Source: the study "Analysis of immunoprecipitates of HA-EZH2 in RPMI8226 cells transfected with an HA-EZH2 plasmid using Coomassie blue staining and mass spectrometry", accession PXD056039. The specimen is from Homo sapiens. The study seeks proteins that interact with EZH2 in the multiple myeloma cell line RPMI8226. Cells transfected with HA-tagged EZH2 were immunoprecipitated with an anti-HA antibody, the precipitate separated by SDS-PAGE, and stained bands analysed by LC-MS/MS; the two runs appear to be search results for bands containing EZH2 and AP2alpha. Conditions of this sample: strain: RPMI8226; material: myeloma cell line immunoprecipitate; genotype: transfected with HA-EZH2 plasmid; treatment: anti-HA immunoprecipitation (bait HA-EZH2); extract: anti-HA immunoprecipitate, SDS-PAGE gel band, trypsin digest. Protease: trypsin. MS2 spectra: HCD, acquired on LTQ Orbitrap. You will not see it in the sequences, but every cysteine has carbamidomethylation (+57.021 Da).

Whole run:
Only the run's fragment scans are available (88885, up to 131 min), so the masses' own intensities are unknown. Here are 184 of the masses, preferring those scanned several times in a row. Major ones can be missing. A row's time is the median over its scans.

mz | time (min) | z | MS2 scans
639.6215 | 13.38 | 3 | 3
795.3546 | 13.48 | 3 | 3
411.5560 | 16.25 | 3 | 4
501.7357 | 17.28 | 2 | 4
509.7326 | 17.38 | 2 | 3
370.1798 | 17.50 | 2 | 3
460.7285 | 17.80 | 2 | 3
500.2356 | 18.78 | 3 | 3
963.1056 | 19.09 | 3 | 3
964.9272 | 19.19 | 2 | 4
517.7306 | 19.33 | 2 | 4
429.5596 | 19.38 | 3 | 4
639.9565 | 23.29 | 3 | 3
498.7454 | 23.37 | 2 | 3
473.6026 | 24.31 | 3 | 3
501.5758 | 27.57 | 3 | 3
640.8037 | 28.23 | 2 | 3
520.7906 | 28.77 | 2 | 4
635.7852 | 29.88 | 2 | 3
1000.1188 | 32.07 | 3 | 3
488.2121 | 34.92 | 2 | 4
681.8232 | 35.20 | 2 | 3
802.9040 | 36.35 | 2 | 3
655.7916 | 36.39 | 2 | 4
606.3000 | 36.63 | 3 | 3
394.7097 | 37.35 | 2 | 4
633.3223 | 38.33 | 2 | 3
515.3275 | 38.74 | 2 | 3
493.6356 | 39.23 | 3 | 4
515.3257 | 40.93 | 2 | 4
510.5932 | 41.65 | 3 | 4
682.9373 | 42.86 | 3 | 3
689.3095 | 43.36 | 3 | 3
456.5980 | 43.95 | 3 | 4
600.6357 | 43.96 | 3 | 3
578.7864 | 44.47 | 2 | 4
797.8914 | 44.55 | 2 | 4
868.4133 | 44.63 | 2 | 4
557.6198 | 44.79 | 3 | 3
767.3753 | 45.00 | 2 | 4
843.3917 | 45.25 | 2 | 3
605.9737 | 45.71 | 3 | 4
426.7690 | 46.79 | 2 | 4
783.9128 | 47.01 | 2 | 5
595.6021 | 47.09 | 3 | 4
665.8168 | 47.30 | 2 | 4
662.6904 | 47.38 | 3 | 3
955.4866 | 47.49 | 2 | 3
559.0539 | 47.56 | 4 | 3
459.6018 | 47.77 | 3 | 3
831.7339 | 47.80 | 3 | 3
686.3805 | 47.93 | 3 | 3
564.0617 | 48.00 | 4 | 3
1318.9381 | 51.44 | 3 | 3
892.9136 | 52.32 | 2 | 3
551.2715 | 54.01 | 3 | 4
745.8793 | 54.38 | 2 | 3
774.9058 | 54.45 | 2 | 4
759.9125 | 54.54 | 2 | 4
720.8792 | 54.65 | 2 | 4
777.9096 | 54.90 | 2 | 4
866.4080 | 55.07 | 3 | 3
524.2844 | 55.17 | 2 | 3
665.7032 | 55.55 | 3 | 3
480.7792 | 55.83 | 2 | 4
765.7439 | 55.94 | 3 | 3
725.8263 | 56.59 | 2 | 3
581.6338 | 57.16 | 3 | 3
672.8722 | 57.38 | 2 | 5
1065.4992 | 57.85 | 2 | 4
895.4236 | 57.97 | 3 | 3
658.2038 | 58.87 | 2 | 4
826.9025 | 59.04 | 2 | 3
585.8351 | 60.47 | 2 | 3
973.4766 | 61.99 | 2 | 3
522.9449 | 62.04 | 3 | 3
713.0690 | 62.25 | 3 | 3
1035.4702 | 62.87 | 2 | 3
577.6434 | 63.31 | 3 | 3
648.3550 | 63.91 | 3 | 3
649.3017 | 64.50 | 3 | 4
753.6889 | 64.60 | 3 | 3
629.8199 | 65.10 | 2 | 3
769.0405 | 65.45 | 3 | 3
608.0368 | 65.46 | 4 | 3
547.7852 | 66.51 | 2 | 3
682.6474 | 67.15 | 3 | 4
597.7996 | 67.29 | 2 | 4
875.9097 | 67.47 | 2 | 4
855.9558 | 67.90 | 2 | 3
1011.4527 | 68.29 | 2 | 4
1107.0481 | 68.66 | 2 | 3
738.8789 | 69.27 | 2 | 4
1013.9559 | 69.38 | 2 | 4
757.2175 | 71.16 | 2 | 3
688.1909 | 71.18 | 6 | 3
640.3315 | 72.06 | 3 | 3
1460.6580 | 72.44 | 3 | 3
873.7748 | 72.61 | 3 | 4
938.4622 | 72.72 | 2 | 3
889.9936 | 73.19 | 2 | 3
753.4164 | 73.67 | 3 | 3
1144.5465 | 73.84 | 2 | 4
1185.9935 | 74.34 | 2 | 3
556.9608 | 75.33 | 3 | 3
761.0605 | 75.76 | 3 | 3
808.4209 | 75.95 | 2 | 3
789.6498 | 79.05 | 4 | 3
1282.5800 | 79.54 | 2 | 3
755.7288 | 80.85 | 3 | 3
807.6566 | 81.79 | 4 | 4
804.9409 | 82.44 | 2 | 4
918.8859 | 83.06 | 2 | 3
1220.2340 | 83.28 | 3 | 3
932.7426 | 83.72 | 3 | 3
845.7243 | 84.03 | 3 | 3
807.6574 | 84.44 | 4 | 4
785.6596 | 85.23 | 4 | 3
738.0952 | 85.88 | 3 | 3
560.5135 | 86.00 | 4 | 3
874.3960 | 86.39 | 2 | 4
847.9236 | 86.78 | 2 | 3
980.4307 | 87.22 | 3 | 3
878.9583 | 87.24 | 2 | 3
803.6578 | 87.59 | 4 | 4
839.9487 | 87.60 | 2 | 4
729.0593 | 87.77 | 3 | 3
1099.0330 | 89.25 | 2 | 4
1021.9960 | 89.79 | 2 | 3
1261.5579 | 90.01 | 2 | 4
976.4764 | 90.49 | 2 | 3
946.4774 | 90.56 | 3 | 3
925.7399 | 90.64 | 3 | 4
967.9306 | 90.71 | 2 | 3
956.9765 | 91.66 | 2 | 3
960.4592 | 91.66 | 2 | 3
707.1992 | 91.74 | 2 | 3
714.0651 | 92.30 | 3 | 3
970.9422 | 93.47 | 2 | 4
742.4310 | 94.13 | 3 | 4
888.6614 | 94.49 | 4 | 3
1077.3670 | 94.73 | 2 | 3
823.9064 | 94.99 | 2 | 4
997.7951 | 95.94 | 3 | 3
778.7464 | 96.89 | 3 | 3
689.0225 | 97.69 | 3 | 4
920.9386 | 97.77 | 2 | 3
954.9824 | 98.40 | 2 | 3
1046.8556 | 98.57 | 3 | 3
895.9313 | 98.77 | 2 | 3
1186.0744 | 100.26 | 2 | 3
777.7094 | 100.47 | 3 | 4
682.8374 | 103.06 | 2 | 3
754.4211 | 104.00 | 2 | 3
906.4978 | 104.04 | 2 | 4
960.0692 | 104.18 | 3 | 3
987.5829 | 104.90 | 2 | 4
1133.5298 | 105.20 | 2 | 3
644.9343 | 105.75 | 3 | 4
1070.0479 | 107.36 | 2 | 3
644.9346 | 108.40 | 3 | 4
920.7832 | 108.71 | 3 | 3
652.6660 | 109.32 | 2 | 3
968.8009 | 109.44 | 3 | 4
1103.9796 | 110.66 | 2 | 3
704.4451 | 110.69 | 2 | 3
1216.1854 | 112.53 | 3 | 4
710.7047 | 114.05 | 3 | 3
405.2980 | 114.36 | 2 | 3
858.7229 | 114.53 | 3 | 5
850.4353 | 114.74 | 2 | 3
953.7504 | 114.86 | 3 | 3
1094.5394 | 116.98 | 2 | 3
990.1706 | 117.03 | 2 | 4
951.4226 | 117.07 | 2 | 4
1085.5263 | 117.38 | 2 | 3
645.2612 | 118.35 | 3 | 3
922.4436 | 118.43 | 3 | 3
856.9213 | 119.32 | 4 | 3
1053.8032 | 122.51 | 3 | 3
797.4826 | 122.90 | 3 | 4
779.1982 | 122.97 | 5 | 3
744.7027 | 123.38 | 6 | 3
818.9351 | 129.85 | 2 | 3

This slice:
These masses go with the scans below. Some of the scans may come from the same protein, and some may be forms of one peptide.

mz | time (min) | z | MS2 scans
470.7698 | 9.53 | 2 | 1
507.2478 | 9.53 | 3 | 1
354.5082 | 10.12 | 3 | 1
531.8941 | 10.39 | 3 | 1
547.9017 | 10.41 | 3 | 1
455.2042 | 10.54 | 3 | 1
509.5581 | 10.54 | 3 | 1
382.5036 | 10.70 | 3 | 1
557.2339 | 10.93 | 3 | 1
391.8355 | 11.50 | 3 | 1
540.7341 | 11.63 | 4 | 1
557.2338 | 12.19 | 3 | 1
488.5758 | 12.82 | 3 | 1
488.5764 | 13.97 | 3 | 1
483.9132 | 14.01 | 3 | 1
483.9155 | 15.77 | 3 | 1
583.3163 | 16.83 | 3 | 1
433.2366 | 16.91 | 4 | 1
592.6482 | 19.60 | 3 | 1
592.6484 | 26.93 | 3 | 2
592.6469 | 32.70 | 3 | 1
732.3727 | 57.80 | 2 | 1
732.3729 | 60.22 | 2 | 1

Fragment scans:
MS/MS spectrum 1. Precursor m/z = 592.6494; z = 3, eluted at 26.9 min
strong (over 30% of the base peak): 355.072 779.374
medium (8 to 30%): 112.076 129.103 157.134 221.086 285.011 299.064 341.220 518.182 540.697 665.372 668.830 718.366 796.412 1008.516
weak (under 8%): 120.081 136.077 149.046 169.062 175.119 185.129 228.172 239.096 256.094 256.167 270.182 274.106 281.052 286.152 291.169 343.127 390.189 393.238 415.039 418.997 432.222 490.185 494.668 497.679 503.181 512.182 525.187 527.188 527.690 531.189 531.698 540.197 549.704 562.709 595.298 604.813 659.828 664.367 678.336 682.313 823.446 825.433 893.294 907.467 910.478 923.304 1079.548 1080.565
Rank 1: AIK(fo)VEQATKPSFESGR, probability 90%
Assignments: 175.119 (y1); 682.313 (y6); 779.374 (y7); 390.189 (y7++); 907.467 (y8); 1008.516 (y9); 1079.548 (y10); 668.830 (y12++); 718.366 (y13++); 796.412 (y14++); 185.129 (b2); 341.220 (b3); 595.298 (y11-H2O++); 659.828 (y12-H2O++); 157.134 (a2); 256.094 (int ESG-H2O); 274.106 (int ESG); 120.081 (immonium F)

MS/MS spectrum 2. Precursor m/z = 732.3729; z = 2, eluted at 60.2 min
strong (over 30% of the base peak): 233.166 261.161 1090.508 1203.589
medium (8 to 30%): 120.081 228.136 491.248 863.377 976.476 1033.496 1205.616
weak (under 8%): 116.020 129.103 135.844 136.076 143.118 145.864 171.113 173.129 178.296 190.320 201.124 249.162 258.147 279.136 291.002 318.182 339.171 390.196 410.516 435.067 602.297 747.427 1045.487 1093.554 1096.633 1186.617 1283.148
Rank 1: LFIGGLNT(fo)ETNEK, probability 80%
Assignments: 390.196 (y3); 491.248 (y4); 863.377 (y7); 976.476 (y8); 1033.496 (y9); 1090.508 (y10); 1203.589 (y11); 602.297 (y11++); 261.161 (b2); 129.103 (y1-H2O); 258.147 (y2-H2O); 233.166 (a2); 143.118 (int IG-CO); 171.113 (int IG); 228.136 (int LN); 318.182 (int FIG); 120.081 (immonium F)

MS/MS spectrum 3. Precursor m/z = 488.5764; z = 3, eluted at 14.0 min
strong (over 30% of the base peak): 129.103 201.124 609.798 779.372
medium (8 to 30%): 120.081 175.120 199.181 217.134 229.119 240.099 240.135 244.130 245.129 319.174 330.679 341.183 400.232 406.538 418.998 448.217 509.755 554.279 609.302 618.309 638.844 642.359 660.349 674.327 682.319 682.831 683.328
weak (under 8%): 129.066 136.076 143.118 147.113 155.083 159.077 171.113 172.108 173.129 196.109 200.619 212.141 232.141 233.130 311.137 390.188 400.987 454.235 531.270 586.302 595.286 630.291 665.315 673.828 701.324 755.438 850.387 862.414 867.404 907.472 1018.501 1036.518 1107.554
Relative to scan 1, the neutral mass is about 312.22 Da lighter. Recurring here: scan 1's y1, y6, y7, y7++ and y8.
Rank 1: VEQAT(fo)KPSFESGR, probability 90%
Assignments: 175.120 (y1); 232.141 (y2); 319.174 (y3); 448.217 (y4); 595.286 (y5); 682.319 (y6); 779.372 (y7); 390.188 (y7++); 907.472 (y8); 454.235 (y8++); 1036.518 (y9); 1107.554 (y10); 554.279 (y10++); 618.309 (y11++); 682.831 (y12++); 229.119 (b2); 1018.501 (y9-H2O); 509.755 (y9-H2O++); 609.302 (y11-H2O++); 609.798 (y11-NH3++); 673.828 (y12-H2O++); 201.124 (a2); 120.081 (immonium F); 674.327 (y12-H2O++ isotope)

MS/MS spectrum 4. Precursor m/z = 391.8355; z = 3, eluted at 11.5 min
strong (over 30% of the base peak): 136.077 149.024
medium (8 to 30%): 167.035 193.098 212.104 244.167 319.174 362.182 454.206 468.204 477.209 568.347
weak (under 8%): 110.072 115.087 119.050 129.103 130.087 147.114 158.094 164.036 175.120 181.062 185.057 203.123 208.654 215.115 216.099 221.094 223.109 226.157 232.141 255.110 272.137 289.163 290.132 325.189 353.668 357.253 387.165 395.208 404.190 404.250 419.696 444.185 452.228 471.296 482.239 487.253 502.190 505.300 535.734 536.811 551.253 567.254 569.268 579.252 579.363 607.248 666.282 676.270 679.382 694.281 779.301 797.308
Rank 1: GYS(fo)DRDGYGR, probability 90%
Assignments: 175.120 (y1); 232.141 (y2); 395.208 (y3); 452.228 (y4); 567.254 (y5); 362.182 (y6++); 419.696 (y7++); 477.209 (y8++); 221.094 (b2); 607.248 (b5); 779.301 (b7); 158.094 (y1-NH3); 215.115 (y2-NH3); 353.668 (y6-NH3++); 468.204 (y8-H2O++); 193.098 (a2); 579.252 (a5); 387.165 (int S(fo)DR); 444.185 (int DRDG); 502.190 (int S(fo)DRD); 136.077 (immonium Y)

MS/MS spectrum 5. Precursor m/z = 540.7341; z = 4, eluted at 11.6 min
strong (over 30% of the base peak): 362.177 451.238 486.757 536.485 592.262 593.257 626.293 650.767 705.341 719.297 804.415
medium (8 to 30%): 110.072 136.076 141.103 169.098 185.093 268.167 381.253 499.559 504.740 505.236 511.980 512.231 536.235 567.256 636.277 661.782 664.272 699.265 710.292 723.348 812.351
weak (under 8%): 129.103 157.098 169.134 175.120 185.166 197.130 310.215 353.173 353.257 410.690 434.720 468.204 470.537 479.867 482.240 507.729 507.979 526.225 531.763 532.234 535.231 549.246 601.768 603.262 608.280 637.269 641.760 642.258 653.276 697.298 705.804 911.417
Rank 1: DGYGRDRDYSDHPSGGSYR, probability 99%
Assignments: 175.120 (y1); 482.240 (y4); 626.293 (y6); 723.348 (y7); 362.177 (y7++); 499.559 (y13+++); 511.980 (y18++++); 549.246 (b5); 664.272 (b6); 410.690 (b7++); 468.204 (b8++); 593.257 (b10++); 650.767 (b11++); 719.297 (b12++); 479.867 (b12+++); 608.280 (y6-H2O); 705.341 (y7-H2O); 353.173 (y7-H2O++); 661.782 (y12-H2O++); 641.760 (b11-H2O++); 642.258 (b11-NH3++); 710.292 (b12-H2O++); 636.277 (a6); 536.235 (p-H2O++++); 536.485 (p-NH3++++); 157.098 (int PS-CO); 185.093 (int PS); 110.072 (immonium H); 136.076 (immonium Y); 512.231 (y18++++ isotope)

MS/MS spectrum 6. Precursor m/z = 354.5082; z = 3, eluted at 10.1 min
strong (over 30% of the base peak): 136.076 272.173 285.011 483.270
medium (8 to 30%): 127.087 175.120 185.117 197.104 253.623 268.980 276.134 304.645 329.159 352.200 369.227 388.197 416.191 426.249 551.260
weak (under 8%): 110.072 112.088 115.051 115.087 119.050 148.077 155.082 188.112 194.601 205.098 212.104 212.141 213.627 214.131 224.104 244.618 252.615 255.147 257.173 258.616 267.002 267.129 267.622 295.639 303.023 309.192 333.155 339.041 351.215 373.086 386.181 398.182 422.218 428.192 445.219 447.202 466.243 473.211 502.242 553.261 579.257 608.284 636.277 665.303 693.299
Rank 1: GRDSYGGPPR, probability 99%
Assignments: 175.120 (y1); 272.173 (y2); 369.227 (y3); 185.117 (y3++); 426.249 (y4); 213.627 (y4++); 483.270 (y5); 214.131 (b2); 329.159 (b3); 416.191 (b4); 579.257 (b5); 636.277 (b6); 693.299 (b7); 255.147 (y2-NH3); 351.215 (y3-H2O); 352.200 (y3-NH3); 466.243 (y5-NH3); 197.104 (b2-NH3); 398.182 (b4-H2O); 388.197 (a4); 551.260 (a5); 608.284 (a6); 665.303 (a7); 115.051 (int GG); 127.087 (int GP-CO); 155.082 (int GP); 212.104 (int GGP); 112.088 (immonium R-NH3); 136.076 (immonium Y)

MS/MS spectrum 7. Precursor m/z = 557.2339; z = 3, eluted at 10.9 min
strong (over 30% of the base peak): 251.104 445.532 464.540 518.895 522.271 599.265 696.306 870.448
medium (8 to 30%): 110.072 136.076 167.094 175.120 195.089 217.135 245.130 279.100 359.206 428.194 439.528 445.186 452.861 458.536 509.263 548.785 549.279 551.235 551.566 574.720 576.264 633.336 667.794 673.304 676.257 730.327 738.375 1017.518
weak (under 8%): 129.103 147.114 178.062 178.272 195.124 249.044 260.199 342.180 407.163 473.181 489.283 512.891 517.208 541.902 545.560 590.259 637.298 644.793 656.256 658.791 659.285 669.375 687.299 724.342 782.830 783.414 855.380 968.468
Rank 1: DYGHSS(fo)SRDDYPSR, probability 30%; DYGHS(fo)SSRDDYPSR, probability 30%; DYGHSSS(fo)RDDYPSR, probability 30%
Positional isomers that this scan does not fully resolve.
Assignments (top candidate): 175.120 (y1); 359.206 (y3); 522.271 (y4); 637.298 (y5); 599.265 (y10++); 667.794 (y11++); 445.532 (y11+++); 696.306 (y12++); 464.540 (y12+++); 518.895 (y13+++); 279.100 (b2); 473.181 (b4); 517.208 (b9++); 574.720 (b10++); 656.256 (b11++); 342.180 (y3-NH3); 590.259 (y10-H2O++); 658.791 (y11-H2O++); 659.285 (y11-NH3++); 687.299 (y12-H2O++); 251.104 (a2); 445.186 (a4); 551.235 (p-H2O+++); 551.566 (p-NH3+++); 167.094 (int GH-CO); 195.089 (int GH); 110.072 (immonium H); 136.076 (immonium Y)

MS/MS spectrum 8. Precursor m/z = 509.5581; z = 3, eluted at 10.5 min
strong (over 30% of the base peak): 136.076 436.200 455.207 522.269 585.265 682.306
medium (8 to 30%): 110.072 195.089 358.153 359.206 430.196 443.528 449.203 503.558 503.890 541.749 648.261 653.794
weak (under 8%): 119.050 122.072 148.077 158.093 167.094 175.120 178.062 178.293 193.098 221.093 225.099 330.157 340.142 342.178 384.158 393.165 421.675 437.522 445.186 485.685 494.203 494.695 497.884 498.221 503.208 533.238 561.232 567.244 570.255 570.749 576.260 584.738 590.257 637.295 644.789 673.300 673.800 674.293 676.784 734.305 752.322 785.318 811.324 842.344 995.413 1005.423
Rank 1: YGHSSSRDDYPSR, probability 99%
Assignments: 175.120 (y1); 359.206 (y3); 522.269 (y4); 637.295 (y5); 752.322 (y6); 541.749 (y9++); 585.265 (y10++); 653.794 (y11++); 436.200 (y11+++); 682.306 (y12++); 455.207 (y12+++); 221.093 (b2); 358.153 (b3); 445.186 (b4); 503.208 (b9++); 584.738 (b10++); 676.784 (b12++); 158.093 (y1-NH3); 342.178 (y3-NH3); 533.238 (y9-NH3++); 576.260 (y10-H2O++); 644.789 (y11-H2O++); 673.300 (y12-H2O++); 340.142 (b3-H2O); 494.203 (b9-H2O++); 494.695 (b9-NH3++); 193.098 (a2); 330.157 (a3); 503.558 (p-H2O+++); 503.890 (p-NH3+++); 167.094 (int GH-CO); 195.089 (int GH); 225.099 (int HS); 110.072 (immonium H); 136.076 (immonium Y); 673.800 (y12-H2O++ isotope)

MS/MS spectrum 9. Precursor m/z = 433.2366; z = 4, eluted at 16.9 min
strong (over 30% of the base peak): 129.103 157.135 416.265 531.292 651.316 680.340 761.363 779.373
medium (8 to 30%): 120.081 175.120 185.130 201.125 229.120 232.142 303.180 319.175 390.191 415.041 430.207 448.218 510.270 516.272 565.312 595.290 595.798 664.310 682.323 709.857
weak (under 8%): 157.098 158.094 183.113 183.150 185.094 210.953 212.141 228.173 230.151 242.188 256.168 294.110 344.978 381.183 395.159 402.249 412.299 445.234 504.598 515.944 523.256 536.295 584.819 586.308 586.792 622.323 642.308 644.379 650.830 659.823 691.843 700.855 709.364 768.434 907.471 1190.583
Against scan 1, the neutral mass is about 46.01 Da lighter. Shared peaks include scan 1's b2, y1, y6, y7, y7++ and y8.
Rank 1: AIKVEQAT(-h2o)KPSFESGR, probability 55%; AIKVE(-h2o)QATKPSFESGR, probability 30%
Positional isomers that this scan does not fully resolve.
Assignments (top candidate): 175.120 (y1); 232.142 (y2); 319.175 (y3); 448.218 (y4); 595.290 (y5); 682.323 (y6); 779.373 (y7); 390.191 (y7++); 907.471 (y8); 659.823 (y12++); 709.364 (y13++); 515.944 (y14+++); 185.130 (b2); 412.299 (b4); 158.094 (y1-NH3); 430.207 (y4-H2O); 664.310 (y6-H2O); 761.363 (y7-H2O); 381.183 (y7-H2O++); 445.234 (y8-H2O++); 586.792 (y11-NH3++); 650.830 (y12-H2O++); 651.316 (y12-NH3++); 700.855 (y13-NH3++); 157.135 (a2); 157.098 (int PS-CO); 185.094 (int PS); 201.125 (int VE-CO); 212.141 (int T(-h2o)K); 228.173 (int KV); 229.120 (int VE); 242.188 (int IK); 120.081 (immonium F)

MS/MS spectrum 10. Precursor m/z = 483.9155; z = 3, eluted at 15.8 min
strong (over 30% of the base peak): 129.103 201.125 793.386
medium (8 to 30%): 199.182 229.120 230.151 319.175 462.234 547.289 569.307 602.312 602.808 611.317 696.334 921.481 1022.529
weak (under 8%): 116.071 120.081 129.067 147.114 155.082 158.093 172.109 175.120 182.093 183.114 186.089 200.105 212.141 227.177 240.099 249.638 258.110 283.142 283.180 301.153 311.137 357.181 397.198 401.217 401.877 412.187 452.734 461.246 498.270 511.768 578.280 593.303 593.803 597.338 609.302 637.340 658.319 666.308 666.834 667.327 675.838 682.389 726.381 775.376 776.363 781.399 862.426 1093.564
Compared with scan 3, this peptide measures about 13.98 Da lighter. Recurring here: that scan's b2, y1 and y3. Shifted by that mass, divided by the ion's charge: scan 3's y9 to 1022.529, y10 to 1093.564, y10++ to 547.289, y11++ to 611.317, y12++ to 675.838.
Rank 1: VEQATKPSFE(me)SGR, probability 90%
Assignments: 175.120 (y1); 319.175 (y3); 462.234 (y4); 609.302 (y5); 696.334 (y6); 793.386 (y7); 397.198 (y7++); 921.481 (y8); 461.246 (y8++); 1022.529 (y9); 511.768 (y9++); 1093.564 (y10); 547.289 (y10++); 611.317 (y11++); 675.838 (y12++); 229.120 (b2); 357.181 (b3); 158.093 (y1-NH3); 775.376 (y7-H2O); 776.363 (y7-NH3); 452.734 (y8-NH3++); 602.312 (y11-H2O++); 602.808 (y11-NH3++); 666.834 (y12-H2O++); 667.327 (y12-NH3++); 201.125 (a2); 172.109 (int QA-CO); 200.105 (int QA); 212.141 (int TK-H2O); 230.151 (int TK); 240.099 (int EQ-H2O); 258.110 (int EQ); 283.142 (int QAT-H2O); 301.153 (int QAT); 120.081 (immonium F)

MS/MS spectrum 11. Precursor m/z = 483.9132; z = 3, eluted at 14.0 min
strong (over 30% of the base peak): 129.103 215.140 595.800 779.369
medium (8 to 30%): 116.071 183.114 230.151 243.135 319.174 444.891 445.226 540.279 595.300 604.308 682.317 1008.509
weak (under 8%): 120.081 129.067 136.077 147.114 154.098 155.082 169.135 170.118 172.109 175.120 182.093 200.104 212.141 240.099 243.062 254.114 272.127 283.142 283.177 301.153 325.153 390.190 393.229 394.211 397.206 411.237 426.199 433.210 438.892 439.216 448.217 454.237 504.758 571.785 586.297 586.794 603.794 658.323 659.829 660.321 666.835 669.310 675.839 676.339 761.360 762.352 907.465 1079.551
Same precursor as scan 10, but 2 min earlier. A modification may sit on another residue here, which would move the fragments between the two sites. Recurring here: scan 10's y1, y3 and y12++.
Rank 1: VE(me)QATKPSFESGR, probability 90%
Assignments: 175.120 (y1); 319.174 (y3); 448.217 (y4); 682.317 (y6); 779.369 (y7); 390.190 (y7++); 907.465 (y8); 454.237 (y8++); 1008.509 (y9); 504.758 (y9++); 1079.551 (y10); 540.279 (y10++); 604.308 (y11++); 675.839 (y12++); 243.135 (b2); 761.360 (y7-H2O); 595.300 (y11-H2O++); 595.800 (y11-NH3++); 666.835 (y12-H2O++); 215.140 (a2); 172.109 (int QA-CO); 200.104 (int QA); 212.141 (int TK-H2O); 230.151 (int TK); 254.114 (int E(me)Q-H2O); 272.127 (int E(me)Q); 283.142 (int QAT-H2O); 301.153 (int QAT); 120.081 (immonium F); 676.339 (y12++ isotope)

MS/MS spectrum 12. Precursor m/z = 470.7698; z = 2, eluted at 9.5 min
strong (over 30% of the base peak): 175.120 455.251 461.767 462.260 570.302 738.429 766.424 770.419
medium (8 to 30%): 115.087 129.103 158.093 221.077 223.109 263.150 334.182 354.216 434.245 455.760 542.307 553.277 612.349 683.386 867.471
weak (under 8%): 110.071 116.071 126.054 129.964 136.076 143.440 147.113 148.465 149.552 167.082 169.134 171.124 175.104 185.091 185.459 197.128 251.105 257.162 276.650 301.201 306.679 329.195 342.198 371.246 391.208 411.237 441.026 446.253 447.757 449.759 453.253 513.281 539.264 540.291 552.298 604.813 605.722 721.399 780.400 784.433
Rank 1: R(me)SAPSGPVR, probability 90%
Assignments: 175.120 (y1); 371.246 (y3); 612.349 (y6); 306.679 (y6++); 683.386 (y7); 342.198 (y7++); 770.419 (y8); 329.195 (b3); 513.281 (b5); 570.302 (b6); 334.182 (b7++); 766.424 (b8); 158.093 (y1-NH3); 257.162 (y2-NH3); 354.216 (y3-NH3); 411.237 (y4-NH3); 553.277 (b6-NH3); 276.650 (b6-H2O++); 301.201 (a3); 542.307 (a6); 738.429 (a8); 461.767 (p-H2O++); 462.260 (p-NH3++); 167.082 (int PS-H2O); 169.134 (int PV-CO); 185.091 (int PS); 197.128 (int PV)

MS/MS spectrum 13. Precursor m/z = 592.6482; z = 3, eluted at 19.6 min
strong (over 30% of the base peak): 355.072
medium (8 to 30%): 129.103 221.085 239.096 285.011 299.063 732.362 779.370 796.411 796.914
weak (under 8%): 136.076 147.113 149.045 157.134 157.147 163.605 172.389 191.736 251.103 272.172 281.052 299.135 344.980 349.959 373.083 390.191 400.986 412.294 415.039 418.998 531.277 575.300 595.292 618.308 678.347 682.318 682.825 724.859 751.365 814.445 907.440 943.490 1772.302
Rank 1: AIKVEQAT(fo)KPSFESGR, probability 40%
Assignments: 595.292 (y5); 682.318 (y6); 779.370 (y7); 390.191 (y7++); 618.308 (y11++); 682.825 (y12++); 732.362 (y13++); 796.411 (y14++); 531.277 (y14+++); 412.294 (b4); 157.134 (a2); 796.914 (y14++ isotope)

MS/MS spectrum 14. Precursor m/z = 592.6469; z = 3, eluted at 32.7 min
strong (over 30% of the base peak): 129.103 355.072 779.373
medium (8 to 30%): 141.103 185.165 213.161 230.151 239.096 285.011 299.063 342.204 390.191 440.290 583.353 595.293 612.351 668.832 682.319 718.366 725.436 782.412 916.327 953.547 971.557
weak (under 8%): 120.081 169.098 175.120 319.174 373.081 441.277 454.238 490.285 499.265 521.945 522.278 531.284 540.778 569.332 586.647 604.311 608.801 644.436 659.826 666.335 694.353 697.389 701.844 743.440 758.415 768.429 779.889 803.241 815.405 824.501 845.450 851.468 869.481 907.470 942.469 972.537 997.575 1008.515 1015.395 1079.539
The same precursor as scan 1, but 6 min later. A modification may sit on another residue here, which would move the fragments between the two sites. The peaks in common include scan 1's y1, y6, y7, y7++, y8, y9, y12++ and y13++.
Rank 1: (fo)-AIKVEQATKPSFESGR, probability 75%
Assignments: 175.120 (y1); 319.174 (y3); 595.293 (y5); 682.319 (y6); 779.373 (y7); 390.191 (y7++); 907.470 (y8); 454.238 (y8++); 1008.515 (y9); 604.311 (y11++); 668.832 (y12++); 718.366 (y13++); 782.412 (y14++); 521.945 (y14+++); 440.290 (b4); 569.332 (b5); 697.389 (b6); 768.429 (b7); 869.481 (b8); 997.575 (b9); 659.826 (y12-H2O++); 851.468 (b8-H2O); 490.285 (b9-H2O++); 586.647 (p-H2O+++); 230.151 (int TK); 120.081 (immonium F); 522.278 (y14+++ isotope)

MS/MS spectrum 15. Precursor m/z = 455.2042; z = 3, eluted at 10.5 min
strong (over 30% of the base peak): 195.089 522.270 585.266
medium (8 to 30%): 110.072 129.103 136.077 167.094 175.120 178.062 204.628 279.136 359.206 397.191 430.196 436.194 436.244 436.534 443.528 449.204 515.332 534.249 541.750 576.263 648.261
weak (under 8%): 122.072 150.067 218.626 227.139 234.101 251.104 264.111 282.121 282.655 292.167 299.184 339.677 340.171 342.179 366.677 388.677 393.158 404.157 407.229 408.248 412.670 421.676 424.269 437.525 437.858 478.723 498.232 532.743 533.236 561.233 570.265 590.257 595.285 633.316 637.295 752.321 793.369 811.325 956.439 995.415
Against scan 8, the neutral mass is about 163.06 Da lighter. Shared peaks include scan 8's y1, y3, y4, y5, y6, y9++ and y10++. Moved by the same mass, divided by the ion's charge: scan 8's b3 to 195.089 (b2 here), b4 to 282.121 (b3 here), b9++ to 421.676 (b8++ here).
Rank 1: GHSSSRDDYPSR, probability 99%
Assignments: 175.120 (y1); 359.206 (y3); 522.270 (y4); 637.295 (y5); 752.321 (y6); 498.232 (y8++); 541.750 (y9++); 585.266 (y10++); 195.089 (b2); 282.121 (b3); 421.676 (b8++); 342.179 (y3-NH3); 532.743 (y9-H2O++); 533.236 (y9-NH3++); 576.263 (y10-H2O++); 264.111 (b3-H2O); 412.670 (b8-H2O++); 167.094 (a2); 449.204 (p-H2O+++); 110.072 (immonium H); 136.077 (immonium Y)

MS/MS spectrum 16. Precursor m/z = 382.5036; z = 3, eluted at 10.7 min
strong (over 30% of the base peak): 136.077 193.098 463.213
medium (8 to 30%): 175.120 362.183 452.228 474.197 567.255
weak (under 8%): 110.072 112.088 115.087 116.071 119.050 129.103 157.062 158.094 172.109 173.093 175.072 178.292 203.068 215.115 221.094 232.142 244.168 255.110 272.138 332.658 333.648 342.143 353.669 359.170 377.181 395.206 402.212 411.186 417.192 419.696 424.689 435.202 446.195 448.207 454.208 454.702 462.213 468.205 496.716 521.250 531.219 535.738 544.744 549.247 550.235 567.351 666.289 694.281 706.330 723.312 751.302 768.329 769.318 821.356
Compared with scan 4, this peptide measures about 28.00 Da lighter. Recurring here: scan 4's b2, y1, y2, y3, y4, y5, y6++ and y7++. Moved by the same mass, divided by the ion's charge: that scan's b7 to 751.302, y8++ to 463.213.
Rank 1: GYSDRDGYGR, probability 99%
Assignments: 175.120 (y1); 232.142 (y2); 395.206 (y3); 452.228 (y4); 567.255 (y5); 362.183 (y6++); 419.696 (y7++); 463.213 (y8++); 544.744 (y9++); 221.094 (b2); 694.281 (b6); 751.302 (b7); 158.094 (y1-NH3); 215.115 (y2-NH3); 435.202 (y4-NH3); 549.247 (y5-H2O); 706.330 (y6-NH3); 353.669 (y6-NH3++); 821.356 (y7-NH3); 411.186 (y7-NH3++); 454.208 (y8-H2O++); 454.702 (y8-NH3++); 535.738 (y9-H2O++); 193.098 (a2); 666.289 (a6); 723.312 (a7); 175.072 (int SD-CO); 203.068 (int SD); 272.138 (int DR); 359.170 (int SDR); 474.197 (int SDRD); 112.088 (immonium R-NH3); 136.077 (immonium Y)

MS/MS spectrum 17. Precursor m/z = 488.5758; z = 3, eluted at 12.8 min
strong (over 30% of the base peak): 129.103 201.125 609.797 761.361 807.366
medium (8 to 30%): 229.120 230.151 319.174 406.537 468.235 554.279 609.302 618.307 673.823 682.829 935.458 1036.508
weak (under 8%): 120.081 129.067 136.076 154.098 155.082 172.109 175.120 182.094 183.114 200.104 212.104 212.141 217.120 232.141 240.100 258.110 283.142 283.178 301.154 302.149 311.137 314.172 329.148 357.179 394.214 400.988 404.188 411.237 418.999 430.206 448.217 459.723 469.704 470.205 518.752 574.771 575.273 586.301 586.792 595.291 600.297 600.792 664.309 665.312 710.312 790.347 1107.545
The same precursor as scan 3. A modification may sit on another residue here, which would move the fragments between the two sites. The peaks in common include that scan's y3, y4, y5, y9, y10, y10++, y11++ and y12++.
Rank 1: VEQATKPS(fo)FESGR, probability 90%
Assignments: 175.120 (y1); 232.141 (y2); 319.174 (y3); 448.217 (y4); 595.291 (y5); 710.312 (y6); 807.366 (y7); 404.188 (y7++); 935.458 (y8); 468.235 (y8++); 1036.508 (y9); 1107.545 (y10); 554.279 (y10++); 618.307 (y11++); 682.829 (y12++); 229.120 (b2); 357.179 (b3); 302.149 (y3-NH3); 430.206 (y4-H2O); 790.347 (y7-NH3); 459.723 (y8-NH3++); 609.302 (y11-H2O++); 609.797 (y11-NH3++); 673.823 (y12-H2O++); 201.125 (a2); 172.109 (int QA-CO); 200.104 (int QA); 212.141 (int TK-H2O); 230.151 (int TK); 240.100 (int EQ-H2O); 258.110 (int EQ); 283.142 (int QAT-H2O); 301.154 (int QAT); 311.137 (int EQA-H2O); 329.148 (int EQA); 120.081 (immonium F)

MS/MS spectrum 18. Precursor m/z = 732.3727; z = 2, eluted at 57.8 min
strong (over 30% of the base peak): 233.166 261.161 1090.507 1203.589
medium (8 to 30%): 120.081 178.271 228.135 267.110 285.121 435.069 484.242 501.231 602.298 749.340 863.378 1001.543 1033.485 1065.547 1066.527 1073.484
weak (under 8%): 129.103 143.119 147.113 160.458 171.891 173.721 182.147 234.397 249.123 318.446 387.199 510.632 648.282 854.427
Rank 1: LFIGGLNTET(fo)NEK, probability 75%; LFIGGLNT(fo)ETNEK, probability 5%
Positional isomers that this scan does not fully resolve.
Assignments (top candidate): 147.113 (y1); 648.282 (y5); 749.340 (y6); 863.378 (y7); 1033.485 (y9); 1090.507 (y10); 1203.589 (y11); 602.298 (y11++); 261.161 (b2); 129.103 (y1-H2O); 501.231 (y4-H2O); 1073.484 (y10-NH3); 233.166 (a2); 228.135 (int LN); 120.081 (immonium F)

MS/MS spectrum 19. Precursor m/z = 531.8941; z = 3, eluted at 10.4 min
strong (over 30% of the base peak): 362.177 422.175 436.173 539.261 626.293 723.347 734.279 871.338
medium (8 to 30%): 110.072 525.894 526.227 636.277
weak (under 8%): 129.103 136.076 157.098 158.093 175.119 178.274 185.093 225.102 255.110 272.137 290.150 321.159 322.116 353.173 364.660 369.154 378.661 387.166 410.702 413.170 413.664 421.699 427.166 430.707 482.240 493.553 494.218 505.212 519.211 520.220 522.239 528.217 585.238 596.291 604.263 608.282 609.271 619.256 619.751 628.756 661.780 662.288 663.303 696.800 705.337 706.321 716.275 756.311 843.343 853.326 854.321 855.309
Rank 1: DRDYS(-h2o)DHPSGGSYR, probability 45%; DRDYSD(-h2o)HPSGGSYR, probability 40%
Positional isomers that this scan does not fully resolve.
Assignments (top candidate): 175.119 (y1); 482.240 (y4); 539.261 (y5); 626.293 (y6); 723.347 (y7); 362.177 (y7++); 430.707 (y8++); 604.263 (y11++); 661.780 (y12++); 493.553 (y13+++); 272.137 (b2); 387.166 (b3); 619.256 (b5); 734.279 (b6); 871.338 (b7); 436.173 (b7++); 528.217 (b9++); 585.238 (b11++); 628.756 (b12++); 158.093 (y1-NH3); 321.159 (y2-NH3); 522.239 (y5-NH3); 608.282 (y6-H2O); 609.271 (y6-NH3); 705.337 (y7-H2O); 706.321 (y7-NH3); 353.173 (y7-H2O++); 421.699 (y8-H2O++); 255.110 (b2-NH3); 369.154 (b3-H2O); 716.275 (b6-H2O); 853.326 (b7-H2O); 427.166 (b7-H2O++); 519.211 (b9-H2O++); 619.751 (b12-H2O++); 843.343 (a7); 525.894 (p-H2O+++); 526.227 (p-NH3+++); 157.098 (int PS-CO); 185.093 (int PS); 322.116 (int S(-h2o)DH); 110.072 (immonium H); 136.076 (immonium Y)

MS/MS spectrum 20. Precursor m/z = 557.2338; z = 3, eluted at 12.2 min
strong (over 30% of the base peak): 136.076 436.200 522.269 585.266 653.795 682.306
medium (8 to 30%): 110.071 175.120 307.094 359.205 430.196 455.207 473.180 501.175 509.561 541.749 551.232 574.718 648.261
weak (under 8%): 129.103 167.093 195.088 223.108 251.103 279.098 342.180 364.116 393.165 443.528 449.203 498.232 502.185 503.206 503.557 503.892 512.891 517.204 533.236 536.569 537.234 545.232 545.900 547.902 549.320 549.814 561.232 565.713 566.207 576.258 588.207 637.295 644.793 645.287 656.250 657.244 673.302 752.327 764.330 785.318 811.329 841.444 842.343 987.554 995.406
Compared with scan 8, the neutral mass is about 143.03 Da heavier. Shared peaks include scan 8's y5, y6, y9++, y10++, y11++, y11+++, y12++ and y12+++. Shifted by that mass, divided by the ion's charge: scan 8's b2 to 364.116 (b3 here), b3 to 501.175 (b4 here), b4 to 588.207 (b5 here), b9++ to 574.718 (b10++ here), b10++ to 656.250 (b11++ here).
Rank 1: (fo)-DYGHSSSRDDYPSR, probability 80%
Assignments: 175.120 (y1); 359.205 (y3); 522.269 (y4); 637.295 (y5); 752.327 (y6); 498.232 (y8++); 541.749 (y9++); 585.266 (y10++); 653.795 (y11++); 436.200 (y11+++); 682.306 (y12++); 455.207 (y12+++); 509.561 (y13+++); 307.094 (b2); 364.116 (b3); 501.175 (b4); 588.207 (b5); 517.204 (b9++); 574.718 (b10++); 656.250 (b11++); 342.180 (y3-NH3); 533.236 (y9-NH3++); 576.258 (y10-H2O++); 644.793 (y11-H2O++); 645.287 (y11-NH3++); 673.302 (y12-H2O++); 565.713 (b10-H2O++); 566.207 (b10-NH3++); 279.098 (a2); 473.180 (a4); 551.232 (p-H2O+++); 167.093 (int GH-CO); 195.088 (int GH); 110.071 (immonium H); 136.076 (immonium Y)

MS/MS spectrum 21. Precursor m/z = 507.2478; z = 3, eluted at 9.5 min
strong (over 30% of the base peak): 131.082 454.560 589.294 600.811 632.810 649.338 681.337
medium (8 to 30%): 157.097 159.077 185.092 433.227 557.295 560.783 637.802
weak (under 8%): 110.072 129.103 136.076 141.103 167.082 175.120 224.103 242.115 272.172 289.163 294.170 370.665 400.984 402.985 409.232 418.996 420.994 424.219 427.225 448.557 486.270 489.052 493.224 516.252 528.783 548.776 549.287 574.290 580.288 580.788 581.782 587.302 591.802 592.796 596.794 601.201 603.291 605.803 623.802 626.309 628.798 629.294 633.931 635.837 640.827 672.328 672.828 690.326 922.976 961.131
Rank 1: SAPSGPVR(me)SSSGM(ox)GGR, probability 80%
Assignments: 175.120 (y1); 289.163 (y3); 493.224 (y5); 560.783 (y11++); 589.294 (y12++); 632.810 (y13++); 681.337 (y14++); 454.560 (y14+++); 159.077 (b2); 516.252 (y6-CH4SO); 603.291 (y7-CH4SO); 528.783 (y11-CH4SO++); 557.295 (y12-CH4SO++); 580.288 (y12-H2O++); 600.811 (y13-CH4SO++); 623.802 (y13-H2O++); 649.338 (y14-CH4SO++); 672.328 (y14-H2O++); 672.828 (y14-NH3++); 131.082 (a2); 157.097 (int PS-CO); 167.082 (int PS-H2O); 185.092 (int PS); 224.103 (int PSG-H2O); 242.115 (int PSG); 580.788 (y12-H2O++ isotope)

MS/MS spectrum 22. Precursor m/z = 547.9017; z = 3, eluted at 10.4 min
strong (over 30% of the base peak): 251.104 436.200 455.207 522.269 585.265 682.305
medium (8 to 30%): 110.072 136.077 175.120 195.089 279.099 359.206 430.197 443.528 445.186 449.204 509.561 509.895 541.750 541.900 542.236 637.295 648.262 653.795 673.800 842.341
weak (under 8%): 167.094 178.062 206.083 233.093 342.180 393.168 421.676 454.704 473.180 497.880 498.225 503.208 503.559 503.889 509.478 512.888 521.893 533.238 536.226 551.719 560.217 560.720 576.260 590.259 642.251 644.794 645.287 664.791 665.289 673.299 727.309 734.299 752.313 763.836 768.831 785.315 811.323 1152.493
Against scan 8, this peptide measures about 115.03 Da heavier. Shared peaks include that scan's y4, y5, y9++, y10++, y11++, y11+++, y12++ and y12+++. Shifted by that mass, divided by the ion's charge: that scan's b3 to 473.180 (b4 here), b4 to 560.217 (b5 here), b9++ to 560.720 (b10++ here), b10++ to 642.251 (b11++ here), b12++ to 734.299 (b13++ here).
Rank 1: DYGHSSSRDDYPSR, probability 99%
Assignments: 175.120 (y1); 359.206 (y3); 522.269 (y4); 637.295 (y5); 541.750 (y9++); 585.265 (y10++); 653.795 (y11++); 436.200 (y11+++); 682.305 (y12++); 455.207 (y12+++); 763.836 (y13++); 509.561 (y13+++); 279.099 (b2); 473.180 (b4); 560.217 (b5); 503.208 (b9++); 560.720 (b10++); 642.251 (b11++); 734.299 (b13++); 342.180 (y3-NH3); 533.238 (y9-NH3++); 1152.493 (y10-NH3); 576.260 (y10-H2O++); 644.794 (y11-H2O++); 645.287 (y11-NH3++); 673.299 (y12-H2O++); 673.800 (y12-NH3++); 551.719 (b10-H2O++); 251.104 (a2); 445.186 (a4); 541.900 (p-H2O+++); 167.094 (int GH-CO); 195.089 (int GH); 110.072 (immonium H); 136.077 (immonium Y); 509.895 (y13+++ isotope); 542.236 (p-H2O+++ isotope)

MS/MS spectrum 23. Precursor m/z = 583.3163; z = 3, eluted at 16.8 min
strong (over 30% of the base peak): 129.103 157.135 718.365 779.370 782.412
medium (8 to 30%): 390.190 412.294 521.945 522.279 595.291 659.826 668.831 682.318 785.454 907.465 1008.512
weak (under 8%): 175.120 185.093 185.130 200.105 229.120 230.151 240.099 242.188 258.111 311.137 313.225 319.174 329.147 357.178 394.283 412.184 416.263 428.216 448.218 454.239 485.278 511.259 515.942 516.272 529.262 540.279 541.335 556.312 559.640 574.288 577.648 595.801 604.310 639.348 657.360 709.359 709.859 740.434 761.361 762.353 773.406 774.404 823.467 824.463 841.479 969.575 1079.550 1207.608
Relative to scan 1, the neutral mass is about 28.00 Da lighter. The peaks in common include that scan's y6, y7, y7++, y8, y9, y10, y12++ and y13++. Moved by the same mass, divided by the ion's charge: that scan's b3 to 313.225, y14++ to 782.412.
Rank 1: AIKVEQATKPSFESGR, probability 99%
Assignments: 175.120 (y1); 319.174 (y3); 448.218 (y4); 595.291 (y5); 682.318 (y6); 779.370 (y7); 390.190 (y7++); 907.465 (y8); 454.239 (y8++); 1008.512 (y9); 1079.550 (y10); 540.279 (y10++); 1207.608 (y11); 604.310 (y11++); 668.831 (y12++); 718.365 (y13++); 782.412 (y14++); 521.945 (y14+++); 559.640 (y15+++); 185.130 (b2); 313.225 (b3); 412.294 (b4); 541.335 (b5); 740.434 (b7); 841.479 (b8); 969.575 (b9); 761.361 (y7-H2O); 762.353 (y7-NH3); 595.801 (y11-NH3++); 659.826 (y12-H2O++); 709.359 (y13-H2O++); 709.859 (y13-NH3++); 773.406 (y14-H2O++); 394.283 (b4-H2O); 823.467 (b8-H2O); 824.463 (b8-NH3); 157.135 (a2); 577.648 (p-NH3+++); 185.093 (int PS); 200.105 (int QA); 229.120 (int VE); 230.151 (int TK); 240.099 (int EQ-H2O); 242.188 (int IK); 258.111 (int EQ); 311.137 (int EQA-H2O); 329.147 (int EQA); 357.178 (int VEQ); 428.216 (int VEQA); 522.279 (y14+++ isotope)

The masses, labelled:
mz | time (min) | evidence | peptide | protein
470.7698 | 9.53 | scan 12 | R(me)SAPSGPVR | RBMX
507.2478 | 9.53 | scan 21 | SAPSGPVR(me)SSSGM(ox)GGR (uncertain) | RBMX, if the peptide is right
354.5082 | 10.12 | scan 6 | GRDSYGGPPR | RBMX (or a close relative)
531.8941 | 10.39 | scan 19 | DRDYS(-h2o)DHPSGGSYR (site uncertain) | RBMX (or a close relative)
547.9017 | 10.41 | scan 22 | DYGHSSSRDDYPSR | RBMX (or a close relative)
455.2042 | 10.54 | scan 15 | GHSSSRDDYPSR | RBMX (or a close relative)
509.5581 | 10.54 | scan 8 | YGHSSSRDDYPSR | RBMX (or a close relative)
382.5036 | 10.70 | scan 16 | GYSDRDGYGR | RBMX
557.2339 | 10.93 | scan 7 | DYGHSS(fo)SRDDYPSR (site uncertain) | RBMX (or a close relative)
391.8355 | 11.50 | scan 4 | GYS(fo)DRDGYGR | RBMX
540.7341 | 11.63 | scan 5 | DGYGRDRDYSDHPSGGSYR | RBMX (or a close relative)
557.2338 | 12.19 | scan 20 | (fo)-DYGHSSSRDDYPSR (uncertain) | RBMX (or a close relative), if the peptide is right
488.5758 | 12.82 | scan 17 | VEQATKPS(fo)FESGR | RBMX
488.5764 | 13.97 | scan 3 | VEQAT(fo)KPSFESGR | RBMX
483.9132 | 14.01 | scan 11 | VE(me)QATKPSFESGR | RBMX
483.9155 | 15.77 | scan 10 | VEQATKPSFE(me)SGR | RBMX
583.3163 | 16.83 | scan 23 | AIKVEQATKPSFESGR | RBMX
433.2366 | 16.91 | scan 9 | AIKVEQAT(-h2o)KPSFESGR (site uncertain) | RBMX
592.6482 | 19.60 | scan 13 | AIKVEQAT(fo)KPSFESGR (only a guess) | RBMX, if the peptide is right
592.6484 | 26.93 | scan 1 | AIK(fo)VEQATKPSFESGR | RBMX
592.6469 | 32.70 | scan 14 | (fo)-AIKVEQATKPSFESGR (uncertain) | RBMX, if the peptide is right
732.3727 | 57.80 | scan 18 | LFIGGLNTET(fo)NEK (site uncertain) | RBMX (or a close relative)
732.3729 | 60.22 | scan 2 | LFIGGLNT(fo)ETNEK (uncertain) | RBMX (or a close relative), if the peptide is right

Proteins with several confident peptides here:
- Scans 1, 3, 4, 5, 6, 7, 8, 9, 10, 11, 12, 15, 16, 17, 18, 19, 22 and 23: 11 peptides of RNA-binding motif protein, X chromosome (RBMX, P38159). These scans cover residues 10-22, 78-93, 164-172, 186-195 and 245-282 of its 391 residues. 7 of the peptides could also come from a close relative. Scans 2, 13, 14, 20 and 21 may belong here too.